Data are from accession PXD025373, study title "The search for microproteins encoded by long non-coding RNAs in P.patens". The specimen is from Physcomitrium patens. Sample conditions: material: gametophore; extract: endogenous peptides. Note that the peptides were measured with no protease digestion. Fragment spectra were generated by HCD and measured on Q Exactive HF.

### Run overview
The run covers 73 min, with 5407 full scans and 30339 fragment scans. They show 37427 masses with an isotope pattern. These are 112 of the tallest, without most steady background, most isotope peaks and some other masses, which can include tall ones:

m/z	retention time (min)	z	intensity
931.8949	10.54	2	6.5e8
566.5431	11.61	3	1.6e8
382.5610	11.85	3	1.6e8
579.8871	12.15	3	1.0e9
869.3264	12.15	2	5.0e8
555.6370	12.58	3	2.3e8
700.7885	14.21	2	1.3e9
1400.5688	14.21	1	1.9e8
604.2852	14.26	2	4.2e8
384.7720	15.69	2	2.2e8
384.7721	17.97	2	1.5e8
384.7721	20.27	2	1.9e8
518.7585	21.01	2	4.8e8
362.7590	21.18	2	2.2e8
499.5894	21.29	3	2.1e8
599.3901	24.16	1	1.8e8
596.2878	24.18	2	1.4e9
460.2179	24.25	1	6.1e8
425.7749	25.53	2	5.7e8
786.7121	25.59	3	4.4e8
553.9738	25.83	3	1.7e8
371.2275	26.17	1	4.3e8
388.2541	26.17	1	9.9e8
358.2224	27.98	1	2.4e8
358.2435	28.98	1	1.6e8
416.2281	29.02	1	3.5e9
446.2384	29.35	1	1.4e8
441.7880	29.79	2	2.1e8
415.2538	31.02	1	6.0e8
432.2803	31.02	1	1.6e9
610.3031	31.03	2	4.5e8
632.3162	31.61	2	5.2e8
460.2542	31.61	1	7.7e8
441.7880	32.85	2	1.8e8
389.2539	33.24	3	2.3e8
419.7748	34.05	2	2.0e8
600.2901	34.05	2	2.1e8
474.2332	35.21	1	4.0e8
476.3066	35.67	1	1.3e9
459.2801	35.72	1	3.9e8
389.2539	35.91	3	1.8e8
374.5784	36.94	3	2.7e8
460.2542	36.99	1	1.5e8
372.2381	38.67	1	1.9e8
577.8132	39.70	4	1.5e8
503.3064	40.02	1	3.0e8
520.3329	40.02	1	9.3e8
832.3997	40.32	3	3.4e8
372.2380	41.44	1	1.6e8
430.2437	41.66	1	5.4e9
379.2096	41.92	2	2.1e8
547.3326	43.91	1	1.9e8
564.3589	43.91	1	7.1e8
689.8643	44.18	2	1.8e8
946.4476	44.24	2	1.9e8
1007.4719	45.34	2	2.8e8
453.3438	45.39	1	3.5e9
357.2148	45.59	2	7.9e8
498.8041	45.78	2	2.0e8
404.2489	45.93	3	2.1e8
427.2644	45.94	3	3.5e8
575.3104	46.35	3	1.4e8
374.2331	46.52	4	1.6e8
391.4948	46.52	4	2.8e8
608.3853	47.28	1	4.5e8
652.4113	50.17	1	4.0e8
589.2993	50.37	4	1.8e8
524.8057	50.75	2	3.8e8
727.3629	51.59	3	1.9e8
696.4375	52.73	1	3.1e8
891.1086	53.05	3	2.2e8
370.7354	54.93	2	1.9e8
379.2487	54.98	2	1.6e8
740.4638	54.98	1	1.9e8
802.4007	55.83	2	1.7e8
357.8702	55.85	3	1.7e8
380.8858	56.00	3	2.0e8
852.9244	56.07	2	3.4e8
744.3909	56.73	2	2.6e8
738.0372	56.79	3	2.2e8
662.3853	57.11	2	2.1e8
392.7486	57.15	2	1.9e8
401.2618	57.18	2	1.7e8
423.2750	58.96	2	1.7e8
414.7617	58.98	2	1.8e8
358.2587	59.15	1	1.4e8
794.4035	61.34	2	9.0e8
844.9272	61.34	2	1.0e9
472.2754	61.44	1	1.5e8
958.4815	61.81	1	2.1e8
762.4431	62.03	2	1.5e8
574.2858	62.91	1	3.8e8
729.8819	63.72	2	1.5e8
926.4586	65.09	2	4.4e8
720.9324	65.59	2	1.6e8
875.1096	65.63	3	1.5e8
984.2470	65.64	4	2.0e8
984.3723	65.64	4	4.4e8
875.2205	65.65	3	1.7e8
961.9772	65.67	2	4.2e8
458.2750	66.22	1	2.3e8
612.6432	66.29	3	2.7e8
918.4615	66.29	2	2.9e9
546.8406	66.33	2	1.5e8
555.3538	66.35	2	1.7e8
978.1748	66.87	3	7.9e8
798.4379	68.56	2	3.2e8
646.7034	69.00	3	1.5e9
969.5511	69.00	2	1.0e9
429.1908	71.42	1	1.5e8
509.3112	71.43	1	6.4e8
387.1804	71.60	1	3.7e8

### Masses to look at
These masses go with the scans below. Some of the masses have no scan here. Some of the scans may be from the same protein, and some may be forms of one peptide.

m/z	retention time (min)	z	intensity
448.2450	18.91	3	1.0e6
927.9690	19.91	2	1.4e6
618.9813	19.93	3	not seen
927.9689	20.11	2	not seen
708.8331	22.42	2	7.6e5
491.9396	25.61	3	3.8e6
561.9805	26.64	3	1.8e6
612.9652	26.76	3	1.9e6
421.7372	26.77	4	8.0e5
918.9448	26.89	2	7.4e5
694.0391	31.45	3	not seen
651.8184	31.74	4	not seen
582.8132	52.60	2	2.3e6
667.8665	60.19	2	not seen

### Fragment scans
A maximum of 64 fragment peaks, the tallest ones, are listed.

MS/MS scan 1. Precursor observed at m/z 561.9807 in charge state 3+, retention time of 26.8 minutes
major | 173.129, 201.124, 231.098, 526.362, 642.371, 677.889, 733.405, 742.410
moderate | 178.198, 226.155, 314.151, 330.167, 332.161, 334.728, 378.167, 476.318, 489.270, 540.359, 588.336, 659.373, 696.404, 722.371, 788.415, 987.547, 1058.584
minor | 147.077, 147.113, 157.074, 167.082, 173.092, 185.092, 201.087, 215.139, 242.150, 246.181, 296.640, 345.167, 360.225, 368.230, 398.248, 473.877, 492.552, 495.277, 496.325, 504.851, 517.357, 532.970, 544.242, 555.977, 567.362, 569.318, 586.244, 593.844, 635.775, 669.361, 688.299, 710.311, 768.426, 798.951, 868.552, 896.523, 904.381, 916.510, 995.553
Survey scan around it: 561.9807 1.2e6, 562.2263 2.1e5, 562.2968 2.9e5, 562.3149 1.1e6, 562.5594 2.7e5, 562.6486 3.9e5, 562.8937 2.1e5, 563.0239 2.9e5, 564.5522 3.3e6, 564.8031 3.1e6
Peak labels: y1 +K at 147.113, y2 +V at 246.181, y3 +N at 360.225, y4 +E at 489.270, y5 +V at 588.336, y6 +A at 659.373, y7 +E at 788.415, y8 +K at 916.510, y9 +A at 987.547, y10 +A at 1058.584, y11^2 +K at 593.844, y12^2 +P at 642.371, y13^2 +A at 677.889, y14^2 +E at 742.410, y14^3 at 495.277, y15^2 +I at 798.951, y15^3 at 532.970, b2 +SI at 201.124, b3 +E at 330.167, b8 at 768.426, b9 +K at 896.523, y14-H2O^2 at 733.405, a2 at 173.129, precursor-H2O^3 at 555.977, EA-CO internal at 173.092, EA internal at 201.087, PK internal at 226.155, APKA internal at 368.230, PKAAK internal at 496.325
Suggested sequence: SIEAPKAAKEAVENVK [99%]

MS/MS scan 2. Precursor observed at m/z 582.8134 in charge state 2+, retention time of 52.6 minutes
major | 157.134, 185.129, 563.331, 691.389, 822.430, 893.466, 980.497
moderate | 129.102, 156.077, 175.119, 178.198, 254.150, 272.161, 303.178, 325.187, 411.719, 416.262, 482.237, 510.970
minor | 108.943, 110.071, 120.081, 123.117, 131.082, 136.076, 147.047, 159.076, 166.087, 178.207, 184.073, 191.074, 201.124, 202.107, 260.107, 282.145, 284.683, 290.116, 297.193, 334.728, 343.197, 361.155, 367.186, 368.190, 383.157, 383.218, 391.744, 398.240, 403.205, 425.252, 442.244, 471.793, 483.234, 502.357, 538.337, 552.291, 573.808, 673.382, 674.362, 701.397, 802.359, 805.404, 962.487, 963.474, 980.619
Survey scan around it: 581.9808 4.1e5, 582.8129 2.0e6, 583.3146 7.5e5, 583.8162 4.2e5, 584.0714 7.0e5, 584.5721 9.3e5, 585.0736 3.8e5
Peak labels: y1 +R at 175.119, y2 +Q at 303.178, y3 +I at 416.262, y4 +F at 563.331, y5 +Q at 691.389, y6 +M at 822.430, y6^2 at 411.719, y7 +A at 893.466, y8 +S at 980.497, b2 +AI at 185.129, b3 +S at 272.161, b4 +A at 343.197, y5-NH3 at 674.362, y6-NH3 at 805.404, y6-NH3^2 at 403.205, y8-H2O at 962.487, y8-NH3 at 963.474, y8-NH3^2 at 482.237, b3-H2O at 254.150, b4-H2O at 325.187, a2 at 157.134, precursor-H2O^2 at 573.808, SA-CO internal at 131.082, SA internal at 159.076, IS internal at 201.124, MQ internal at 260.107, SAM internal at 290.116, imm F at 120.081
Suggested sequence: AISAMQFIQR [99%]

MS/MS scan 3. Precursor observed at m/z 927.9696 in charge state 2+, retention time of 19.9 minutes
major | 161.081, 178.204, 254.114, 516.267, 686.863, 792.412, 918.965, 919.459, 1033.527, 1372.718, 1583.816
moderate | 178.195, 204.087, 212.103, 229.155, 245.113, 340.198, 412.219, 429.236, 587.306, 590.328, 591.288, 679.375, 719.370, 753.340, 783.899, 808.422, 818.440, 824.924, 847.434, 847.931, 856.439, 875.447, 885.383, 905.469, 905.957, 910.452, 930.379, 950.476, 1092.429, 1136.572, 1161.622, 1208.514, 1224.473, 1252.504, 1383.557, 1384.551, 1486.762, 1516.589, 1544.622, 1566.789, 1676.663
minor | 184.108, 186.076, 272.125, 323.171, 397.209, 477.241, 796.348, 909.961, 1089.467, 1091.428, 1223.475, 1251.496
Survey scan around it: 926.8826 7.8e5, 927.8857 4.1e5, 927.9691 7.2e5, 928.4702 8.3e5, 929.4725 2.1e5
Peak labels: y4 at 477.241, y5 +L at 590.328, y6 +E at 719.370, y7 +V at 818.440, y8 +S at 905.469, y9 +Q at 1033.527, y10 +K at 1161.622, y12 +PN at 1372.718, y12^2 at 686.863, y13 +N at 1486.762, y14 +P at 1583.816, y14^2 at 792.412, y15^2 +Q at 856.439, b2 +[Acetyl]-TQ at 272.125, b8 at 950.476, b10 +SV at 1136.572, b14^2 at 824.924, b15^2 +T at 875.447, y14-NH3 at 1566.789, y14-NH3^2 at 783.899, y15-H2O^2 at 847.434, y15-NH3^2 at 847.931, b2-H2O at 254.114, precursor-H2O^2 at 918.965, precursor-NH3^2 at 919.459, PN-CO internal at 184.108, PN internal at 212.103, PNK internal at 340.198, SVEL internal at 429.236
Suggested sequence: [Acetyl]-TQPNPNKQSVELNRTS [99%]

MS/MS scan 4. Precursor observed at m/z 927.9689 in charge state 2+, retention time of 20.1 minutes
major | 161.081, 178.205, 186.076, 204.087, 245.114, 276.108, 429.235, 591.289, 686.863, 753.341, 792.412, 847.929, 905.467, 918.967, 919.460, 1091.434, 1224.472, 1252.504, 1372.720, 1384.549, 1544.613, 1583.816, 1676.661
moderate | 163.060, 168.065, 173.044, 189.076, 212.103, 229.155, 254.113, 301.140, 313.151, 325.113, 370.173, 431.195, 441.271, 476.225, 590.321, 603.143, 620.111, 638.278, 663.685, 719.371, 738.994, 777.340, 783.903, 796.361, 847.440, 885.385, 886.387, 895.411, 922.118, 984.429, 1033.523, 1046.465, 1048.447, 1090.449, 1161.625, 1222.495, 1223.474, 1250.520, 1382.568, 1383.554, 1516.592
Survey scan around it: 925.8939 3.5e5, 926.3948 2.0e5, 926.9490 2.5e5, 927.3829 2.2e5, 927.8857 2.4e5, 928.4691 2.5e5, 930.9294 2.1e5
The same precursor as scan 3 and at about the same time. The peaks in common include that scan's y6, y8, y9, y10, y12, y12^2, y14 and y14^2.
Peak labels: y5 at 590.321, y6 +E at 719.371, y8 +SV at 905.467, y9 +Q at 1033.523, y10 +K at 1161.625, y12 +PN at 1372.720, y12^2 at 686.863, y14 +PN at 1583.816, y14^2 at 792.412, y14-NH3^2 at 783.903, y15-H2O^2 at 847.440, y15-NH3^2 at 847.929, b2-H2O at 254.113, precursor-H2O^2 at 918.967, precursor-NH3^2 at 919.460, SVEL internal at 429.235
Suggested sequence: [Acetyl]-TQPNPNKQSVELNRTS [90%]

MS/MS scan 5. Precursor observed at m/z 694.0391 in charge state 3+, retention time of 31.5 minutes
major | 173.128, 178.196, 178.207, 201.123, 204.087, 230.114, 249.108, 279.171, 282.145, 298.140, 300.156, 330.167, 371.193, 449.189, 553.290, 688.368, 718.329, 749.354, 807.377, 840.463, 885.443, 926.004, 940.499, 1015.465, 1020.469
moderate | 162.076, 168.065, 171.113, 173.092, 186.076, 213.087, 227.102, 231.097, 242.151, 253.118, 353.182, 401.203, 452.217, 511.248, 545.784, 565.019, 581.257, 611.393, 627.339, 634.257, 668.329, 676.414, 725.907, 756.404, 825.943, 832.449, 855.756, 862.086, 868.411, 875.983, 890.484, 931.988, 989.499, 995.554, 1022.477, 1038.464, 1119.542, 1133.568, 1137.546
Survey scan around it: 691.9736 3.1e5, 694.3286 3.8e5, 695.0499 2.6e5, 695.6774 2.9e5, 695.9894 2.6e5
Relative to scan 1, the neutral mass is about 396.18 Da heavier. Shared peaks include that scan's b2 and b3. Moved by the same mass, divided by the ion's charge: scan 1's y3 to 756.404 (y7 here), y4 to 885.443 (y8 here), y12^2 to 840.463 (y16^2 here), y13^2 to 875.983 (y17^2 here), y14^2 to 940.499 (y18^2 here).
Peak labels: y2 +PN at 230.114, y7 at 756.404, y8 +E at 885.443, y16^2 at 840.463, y17^2 +A at 875.983, y18^2 +E at 940.499, y18^3 at 627.339, b2 +SI at 201.123, b3 +E at 330.167, b4 +A at 401.203, b17^2 at 890.484, b18^2 +A at 926.004, y2-NH3 at 213.087, y8-NH3 at 868.411, y18-NH3^2 at 931.988, a2 at 173.128, precursor-NH3^3 at 688.368, EAV-H2O internal at 282.145, EAP internal at 298.140, EAV internal at 300.156
Suggested sequence: SIEAPKAAKEAVENVKNAPN [90%]

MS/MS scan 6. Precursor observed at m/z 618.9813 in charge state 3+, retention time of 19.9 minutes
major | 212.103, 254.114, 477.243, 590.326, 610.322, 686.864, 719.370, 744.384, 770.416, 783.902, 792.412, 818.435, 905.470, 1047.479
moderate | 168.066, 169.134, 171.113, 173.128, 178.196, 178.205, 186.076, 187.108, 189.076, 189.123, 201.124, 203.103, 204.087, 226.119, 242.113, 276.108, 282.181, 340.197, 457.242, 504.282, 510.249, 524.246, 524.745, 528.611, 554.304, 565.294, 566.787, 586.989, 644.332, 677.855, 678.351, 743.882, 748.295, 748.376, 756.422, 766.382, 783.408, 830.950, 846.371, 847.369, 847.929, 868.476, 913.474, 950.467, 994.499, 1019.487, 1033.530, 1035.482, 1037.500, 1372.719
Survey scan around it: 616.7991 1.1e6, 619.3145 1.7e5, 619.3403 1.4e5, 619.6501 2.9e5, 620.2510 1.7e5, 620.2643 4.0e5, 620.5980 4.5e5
The same neutral mass as scan 4, at another charge and at about the same time. Recurring here: that scan's y5, y6, y8, y9, y12, y12^2 and y14^2.
Peak labels: y4 at 477.243, y5 +L at 590.326, y6 +E at 719.370, y7 +V at 818.435, y8 +S at 905.470, y9 +Q at 1033.530, y12 +PNK at 1372.719, y12^2 at 686.864, y13^2 +N at 743.882, y14^2 +P at 792.412, y14^3 at 528.611, b8 at 950.467, b9 +S at 1037.500, y12-H2O^2 at 677.855, y12-NH3^2 at 678.351, y14-H2O^2 at 783.408, y14-NH3^2 at 783.902, y15-NH3^2 at 847.929, b2-H2O at 254.114, b9-H2O at 1019.487, b9-H2O^2 at 510.249, SV internal at 187.108, PN internal at 212.103, QP internal at 226.119, PNK internal at 340.197, y13^2 13C at 744.384
Suggested sequence: [Acetyl]-TQPNPNKQSVELNRTS [99%]

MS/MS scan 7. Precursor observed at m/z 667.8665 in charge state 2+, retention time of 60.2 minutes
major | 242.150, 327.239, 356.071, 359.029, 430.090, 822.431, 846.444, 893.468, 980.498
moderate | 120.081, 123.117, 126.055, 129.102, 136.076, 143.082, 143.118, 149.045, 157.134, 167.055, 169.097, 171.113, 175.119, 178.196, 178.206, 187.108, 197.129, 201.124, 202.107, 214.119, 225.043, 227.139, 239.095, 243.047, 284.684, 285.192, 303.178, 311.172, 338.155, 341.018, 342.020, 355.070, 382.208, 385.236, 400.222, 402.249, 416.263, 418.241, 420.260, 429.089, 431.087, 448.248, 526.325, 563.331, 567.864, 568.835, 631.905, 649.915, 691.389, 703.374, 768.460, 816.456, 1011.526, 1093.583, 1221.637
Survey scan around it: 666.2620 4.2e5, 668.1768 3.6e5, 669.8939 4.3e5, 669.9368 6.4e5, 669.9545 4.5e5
Compared with scan 2, the neutral mass is about 170.11 Da heavier. Recurring here: scan 2's y1, y2, y3, y4, y5, y6, y7 and y8.
Peak labels: y1 +R at 175.119, y2 +Q at 303.178, y3 +I at 416.263, y4 +F at 563.331, y5 +Q at 691.389, y6 +M at 822.431, y7 +A at 893.468, y8 +S at 980.498, y9 +I at 1093.583, y11 +GA at 1221.637, b2 +LG at 171.113, b3 +A at 242.150, a2 at 143.118, imm F at 120.081
Suggested sequence: LGAISAMQFIQR [99%]

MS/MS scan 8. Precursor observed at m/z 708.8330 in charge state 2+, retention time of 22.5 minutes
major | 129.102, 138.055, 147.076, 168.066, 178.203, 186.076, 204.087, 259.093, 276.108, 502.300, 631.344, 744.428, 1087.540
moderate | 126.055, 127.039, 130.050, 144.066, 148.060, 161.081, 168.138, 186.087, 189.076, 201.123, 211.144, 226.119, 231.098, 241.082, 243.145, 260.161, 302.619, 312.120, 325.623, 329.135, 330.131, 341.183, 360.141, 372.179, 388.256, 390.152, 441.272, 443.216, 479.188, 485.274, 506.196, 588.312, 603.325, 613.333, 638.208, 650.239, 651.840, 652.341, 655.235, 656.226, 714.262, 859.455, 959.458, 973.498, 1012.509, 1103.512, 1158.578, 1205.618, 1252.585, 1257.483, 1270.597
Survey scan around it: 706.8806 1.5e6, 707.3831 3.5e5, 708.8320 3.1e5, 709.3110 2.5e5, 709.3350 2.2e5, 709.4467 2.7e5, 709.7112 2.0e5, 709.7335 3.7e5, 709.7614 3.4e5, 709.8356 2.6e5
Peak labels: y1 +Q at 147.076, y2 +I at 260.161, y3 +K at 388.256, y4 +N at 502.300, y5 +E at 631.344, y6 +L at 744.428, y7 +D at 859.455, y8 +N at 973.498, y9 +N at 1087.540, y10 +A at 1158.578, b2 +EE at 259.093, b3 +A at 330.131, b11 at 1270.597, y1-NH3 at 130.050, y4-NH3 at 485.274, y5-H2O at 613.333, b2-H2O at 241.082, b3-H2O at 312.120, b6-H2O at 655.235, b11-H2O at 1252.585, a2 at 231.098
Suggested sequence: EEANNDLENKIQ [99%]

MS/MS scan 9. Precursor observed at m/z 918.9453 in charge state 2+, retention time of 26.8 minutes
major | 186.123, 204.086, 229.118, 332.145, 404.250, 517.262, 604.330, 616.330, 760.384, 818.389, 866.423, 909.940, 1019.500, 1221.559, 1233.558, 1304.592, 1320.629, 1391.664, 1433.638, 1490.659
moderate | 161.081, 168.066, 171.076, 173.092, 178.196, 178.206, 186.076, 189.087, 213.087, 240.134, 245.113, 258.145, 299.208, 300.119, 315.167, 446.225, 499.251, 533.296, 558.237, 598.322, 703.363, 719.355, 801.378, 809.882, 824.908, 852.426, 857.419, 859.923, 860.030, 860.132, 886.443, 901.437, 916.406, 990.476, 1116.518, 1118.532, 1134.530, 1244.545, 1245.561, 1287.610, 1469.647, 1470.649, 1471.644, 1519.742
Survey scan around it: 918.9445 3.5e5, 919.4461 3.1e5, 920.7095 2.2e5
Peak labels: y4 at 404.250, y5 +E at 533.296, y6 +A at 604.330, y7 +D at 719.355, y10 +TAQ at 1019.500, y11 +D at 1134.530, y12 +S at 1221.559, y13 +V at 1320.629, y14 +A at 1391.664, y15^2 +K at 760.384, y16^2 +E at 824.908, b2 +ST at 189.087, b4 +EK at 446.225, b5 +A at 517.262, b6 +V at 616.330, b7 +S at 703.363, b8 +D at 818.389, b10 +TA at 990.476, b11 +Q at 1118.532, b12 +D at 1233.558, b13 +A at 1304.592, b14 +E at 1433.638, b15 +G at 1490.659, b16^2 +K at 809.882, b17^2 +L at 866.423, y11-H2O at 1116.518, b2-H2O at 171.076, b3-H2O at 300.119, b5-H2O at 499.251, b6-H2O at 598.322, b17-H2O^2 at 857.419, precursor-H2O^2 at 909.940, TA internal at 173.092, GK internal at 186.123, EK-H2O internal at 240.134, EK internal at 258.145, KAV internal at 299.208, EGK internal at 315.167
Suggested sequence: STEKAVSDTAQDAEGKLS [99%]

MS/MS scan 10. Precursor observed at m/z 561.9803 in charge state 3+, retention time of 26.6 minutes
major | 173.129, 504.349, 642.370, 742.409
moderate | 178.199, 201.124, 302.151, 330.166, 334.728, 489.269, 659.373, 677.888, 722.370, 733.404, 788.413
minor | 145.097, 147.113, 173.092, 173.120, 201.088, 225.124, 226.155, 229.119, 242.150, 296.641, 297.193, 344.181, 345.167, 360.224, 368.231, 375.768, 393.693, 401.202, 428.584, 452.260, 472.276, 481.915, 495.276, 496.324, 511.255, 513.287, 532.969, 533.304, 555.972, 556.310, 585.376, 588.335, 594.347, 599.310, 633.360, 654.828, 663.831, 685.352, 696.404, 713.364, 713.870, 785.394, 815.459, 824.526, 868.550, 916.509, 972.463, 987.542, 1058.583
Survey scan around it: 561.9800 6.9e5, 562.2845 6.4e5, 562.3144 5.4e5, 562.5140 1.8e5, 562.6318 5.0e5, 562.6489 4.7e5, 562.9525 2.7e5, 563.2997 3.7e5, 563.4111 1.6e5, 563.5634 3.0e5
Same precursor as scan 1 and at about the same time. Shared peaks include scan 1's y8, y9, y10, y12^2, y13^2, y14^2, y14^3 and y15^3.
Peak labels: y1 +K at 147.113, y3 +NV at 360.224, y4 +E at 489.269, y5 +V at 588.335, y6 +A at 659.373, y7 +E at 788.413, y8 +K at 916.509, y9 +A at 987.542, y10 +A at 1058.583, y12^2 +PK at 642.370, y13^2 +A at 677.888, y13^3 at 452.260, y14^2 +E at 742.409, y14^3 at 495.276, y15^3 +I at 532.969, b2 +SI at 201.124, b3 +E at 330.166, b4 +A at 401.202, b10^2 at 513.287, y12-H2O^2 at 633.360, y14-H2O^2 at 733.404, a2 at 173.129, precursor-H2O^3 at 555.972, precursor-NH3^3 at 556.310, EA-CO internal at 173.092, EA internal at 201.088, PK internal at 226.155, VE internal at 229.119, APK internal at 297.193, APKA internal at 368.231, PKAAK internal at 496.324, y15^3 13C at 533.304
Suggested sequence: SIEAPKAAKEAVENVK [99%]

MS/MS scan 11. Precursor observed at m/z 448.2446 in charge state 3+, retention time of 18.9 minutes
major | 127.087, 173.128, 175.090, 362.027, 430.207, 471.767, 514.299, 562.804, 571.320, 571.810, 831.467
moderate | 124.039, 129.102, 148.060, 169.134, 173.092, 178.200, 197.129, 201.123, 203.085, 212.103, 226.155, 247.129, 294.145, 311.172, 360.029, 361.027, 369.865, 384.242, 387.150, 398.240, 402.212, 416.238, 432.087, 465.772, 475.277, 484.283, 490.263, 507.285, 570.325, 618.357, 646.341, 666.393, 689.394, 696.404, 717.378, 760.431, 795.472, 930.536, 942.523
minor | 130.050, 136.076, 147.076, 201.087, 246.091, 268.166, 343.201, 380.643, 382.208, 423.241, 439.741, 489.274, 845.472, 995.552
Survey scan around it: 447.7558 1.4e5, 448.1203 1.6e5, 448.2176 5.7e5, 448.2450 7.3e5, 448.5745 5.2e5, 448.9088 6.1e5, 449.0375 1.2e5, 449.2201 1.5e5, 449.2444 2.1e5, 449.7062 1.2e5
Relative to scan 10, this peptide measures about 341.21 Da lighter. Recurring here: that scan's b2. Moved by the same mass, divided by the ion's charge: that scan's y4 to 148.060 (y1 here), y5 to 247.129 (y2 here), y9 to 646.341 (y6 here), y10 to 717.378 (y7 here), y12^2 to 471.767 (y9^2 here).
Peak labels: y1 +E at 148.060, y2 +V at 247.129, y6 at 646.341, y7 +A at 717.378, y8 +K at 845.472, y8^2 at 423.241, y9 +P at 942.523, y9^2 at 471.767, y10^2 +A at 507.285, y11^2 +E at 571.810, b2 +SI at 201.123, y1-H2O at 130.050, y10-H2O at 995.552, y11-H2O^2 at 562.804, a2 at 173.128
Suggested sequence: SIEAPKAAKEAVE [99%]
Probable co-eluting peptide: AMNPVAAAKSKAGQ, 3+, precursor 448.58. Ions: y1 at 147.076, b2 at 203.085, y5 at 490.263, y6 at 618.357, y7 at 689.394, y8 at 760.431, y9 at 831.467, y10 at 930.536

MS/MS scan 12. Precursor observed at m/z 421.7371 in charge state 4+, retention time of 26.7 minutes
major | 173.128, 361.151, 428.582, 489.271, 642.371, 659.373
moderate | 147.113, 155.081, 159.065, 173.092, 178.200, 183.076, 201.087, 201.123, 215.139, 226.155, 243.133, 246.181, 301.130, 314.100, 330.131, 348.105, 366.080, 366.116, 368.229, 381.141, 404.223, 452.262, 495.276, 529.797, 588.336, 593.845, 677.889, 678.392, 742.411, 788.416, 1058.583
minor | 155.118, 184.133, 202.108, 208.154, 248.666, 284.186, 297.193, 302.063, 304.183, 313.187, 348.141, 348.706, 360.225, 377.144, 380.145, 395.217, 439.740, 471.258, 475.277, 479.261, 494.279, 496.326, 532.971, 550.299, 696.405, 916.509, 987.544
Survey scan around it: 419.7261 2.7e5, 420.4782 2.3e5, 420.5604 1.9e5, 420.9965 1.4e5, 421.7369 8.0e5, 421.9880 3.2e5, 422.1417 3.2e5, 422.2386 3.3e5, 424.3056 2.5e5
The same neutral mass as scan 10, at another charge and at about the same time. Shared peaks include that scan's y9, y10, y12^2, y13^2, y13^3, y14^2, y14^3 and y15^3.
Peak labels: y1 +K at 147.113, y2 +V at 246.181, y3 +N at 360.225, y4 +E at 489.271, y5 +V at 588.336, y6 +A at 659.373, y7 +E at 788.416, y8 +K at 916.509, y9 +A at 987.544, y9^2 at 494.279, y10 +A at 1058.583, y10^2 at 529.797, y11^2 +K at 593.845, y12^2 +P at 642.371, y12^3 at 428.582, y13^2 +A at 677.889, y13^3 at 452.262, y14^2 +E at 742.411, y14^3 at 495.276, y15^3 +I at 532.971, b2 +SI at 201.123, y4-H2O at 471.258, a2 at 173.128, EA-CO internal at 173.092, EA-H2O internal at 183.076, EA internal at 201.087, IE-CO internal at 215.139, PK internal at 226.155, IE internal at 243.133, APK internal at 297.193, APKA internal at 368.229, PKAAK internal at 496.326, y13^2 13C at 678.392
Suggested sequence: SIEAPKAAKEAVENVK [99%]

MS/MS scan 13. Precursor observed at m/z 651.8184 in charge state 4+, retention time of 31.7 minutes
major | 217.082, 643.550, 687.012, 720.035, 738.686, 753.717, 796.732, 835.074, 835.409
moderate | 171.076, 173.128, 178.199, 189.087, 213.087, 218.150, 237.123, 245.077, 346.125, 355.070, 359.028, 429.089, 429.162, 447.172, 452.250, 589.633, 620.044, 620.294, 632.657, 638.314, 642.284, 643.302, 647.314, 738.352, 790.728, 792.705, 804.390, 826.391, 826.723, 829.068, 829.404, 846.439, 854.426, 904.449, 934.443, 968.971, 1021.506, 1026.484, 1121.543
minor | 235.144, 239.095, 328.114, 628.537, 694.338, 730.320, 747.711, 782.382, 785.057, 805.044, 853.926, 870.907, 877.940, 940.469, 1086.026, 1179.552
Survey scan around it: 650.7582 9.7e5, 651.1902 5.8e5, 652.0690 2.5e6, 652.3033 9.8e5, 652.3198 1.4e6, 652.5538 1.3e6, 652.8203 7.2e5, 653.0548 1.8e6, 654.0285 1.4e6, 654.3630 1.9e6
Peak labels: y2 +AK at 218.150, y4 +YA at 452.250, y6 +AD at 638.314, y18^3 at 632.657, y19^3 +Y at 687.012, y20^3 +V at 720.035, y21^3 +T at 753.717, y22^3 +E at 796.732, y23^3 +D at 835.074, b2 +TD at 217.082, b3 +E at 346.125, b4 +T at 447.172, b17^2 at 934.443, y9-H2O at 904.449, y19-NH3^2 at 1021.506, b3-H2O at 328.114, b4-H2O at 429.162, a2 at 189.087, precursor-H2O^4 at 647.314, DE internal at 245.077, y23^3 13C at 835.409
Suggested sequence: TDETVYTSETRRATAGQVADYAAK [99%]

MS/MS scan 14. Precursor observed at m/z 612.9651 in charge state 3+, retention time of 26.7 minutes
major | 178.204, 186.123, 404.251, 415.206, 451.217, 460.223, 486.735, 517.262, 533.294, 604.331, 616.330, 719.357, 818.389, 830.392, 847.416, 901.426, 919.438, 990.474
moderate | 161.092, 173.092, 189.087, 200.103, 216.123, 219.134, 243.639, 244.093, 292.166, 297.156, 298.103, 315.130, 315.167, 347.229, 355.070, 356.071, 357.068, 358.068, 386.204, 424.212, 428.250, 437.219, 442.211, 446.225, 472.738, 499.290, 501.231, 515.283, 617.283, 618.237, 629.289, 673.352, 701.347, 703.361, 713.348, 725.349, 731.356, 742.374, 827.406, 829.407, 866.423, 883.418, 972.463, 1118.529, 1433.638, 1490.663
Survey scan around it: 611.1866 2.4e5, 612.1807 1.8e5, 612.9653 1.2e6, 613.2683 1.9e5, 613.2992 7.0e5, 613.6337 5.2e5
The same neutral mass as scan 9, in a different charge state and at about the same time. The peaks in common include scan 9's b11, b14, b15, b17^2, y4, y5, y6 and y7.
Peak labels: y2 +LS at 219.134, y3 +K at 347.229, y4 +G at 404.251, y5 +E at 533.294, y6 +A at 604.331, y7 +D at 719.357, y8 +Q at 847.416, y8^2 at 424.212, b2 +ST at 189.087, b4 +EK at 446.225, b5 +A at 517.262, b6 +V at 616.330, b7 +S at 703.361, b8 +D at 818.389, b9 +T at 919.438, b9^2 at 460.223, b10 +A at 990.474, b11 +Q at 1118.529, b12^2 +D at 617.283, b14 +AE at 1433.638, b15 +G at 1490.663, b17^2 +KL at 866.423, y5-H2O at 515.283, y7-H2O at 701.347, y8-H2O at 829.407, y8-NH3 at 830.392, y8-H2O^2 at 415.206, b9-H2O at 901.426, b9-H2O^2 at 451.217, b10-H2O at 972.463, b10-H2O^2 at 486.735, a2 at 161.092, TA internal at 173.092, GK internal at 186.123, AQ internal at 200.103, QD internal at 244.093, EGK-H2O internal at 297.156, AQD internal at 315.130, EGK internal at 315.167, AEGK internal at 386.204, EKAV internal at 428.250
Suggested sequence: STEKAVSDTAQDAEGKLS [99%]

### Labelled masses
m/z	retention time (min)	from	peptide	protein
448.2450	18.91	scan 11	SIEAPKAAKEAVE	Alpha-amylase (A0A2K1JML3)
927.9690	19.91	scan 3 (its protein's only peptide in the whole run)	[Acetyl]-TQPNPNKQSVELNRTS	psbL (rests on one peptide)
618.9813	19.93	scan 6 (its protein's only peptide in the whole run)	[Acetyl]-TQPNPNKQSVELNRTS	psbL (rests on one peptide)
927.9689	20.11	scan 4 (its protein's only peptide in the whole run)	[Acetyl]-TQPNPNKQSVELNRTS	psbL (rests on one peptide)
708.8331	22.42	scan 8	EEANNDLENKIQ	KRT9 of Homo sapiens (or a close relative), a contaminant
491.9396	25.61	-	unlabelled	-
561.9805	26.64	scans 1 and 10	SIEAPKAAKEAVENVK	Alpha-amylase (A0A2K1JML3)
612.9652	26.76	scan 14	STEKAVSDTAQDAEGKLS	Plant Late Embryo Abundant (LEA) related (A0A2K1JDB7)
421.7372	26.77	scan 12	SIEAPKAAKEAVENVK	Alpha-amylase (A0A2K1JML3)
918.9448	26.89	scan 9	STEKAVSDTAQDAEGKLS	Plant Late Embryo Abundant (LEA) related (A0A2K1JDB7)
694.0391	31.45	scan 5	SIEAPKAAKEAVENVKNAPN	Alpha-amylase (A0A2K1JML3)
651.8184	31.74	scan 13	TDETVYTSETRRATAGQVADYAAK	Plant Late Embryo Abundant (LEA) related (A0A2K1JDB7)
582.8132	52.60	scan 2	AISAMQFIQR	psbF
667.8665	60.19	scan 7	LGAISAMQFIQR	psbF

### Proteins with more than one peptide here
- Scans 1, 5, 10, 11 and 12: 3 peptides of Alpha-amylase (LOC112290588, A0A2K1JML3). These scans cover residues 75-94 of its 544 residues.
- Scans 2 and 7: 2 peptides of Cytochrome b559 subunit beta (psbF, Q6YXL8). These scans cover residues 28-39 of its 39 residues.
- Scans 9, 13 and 14: 2 peptides of Plant Late Embryo Abundant (LEA) related (LOC112292504, A0A2K1JDB7). These scans cover residues 483-500 and 912-935 of its 935 residues.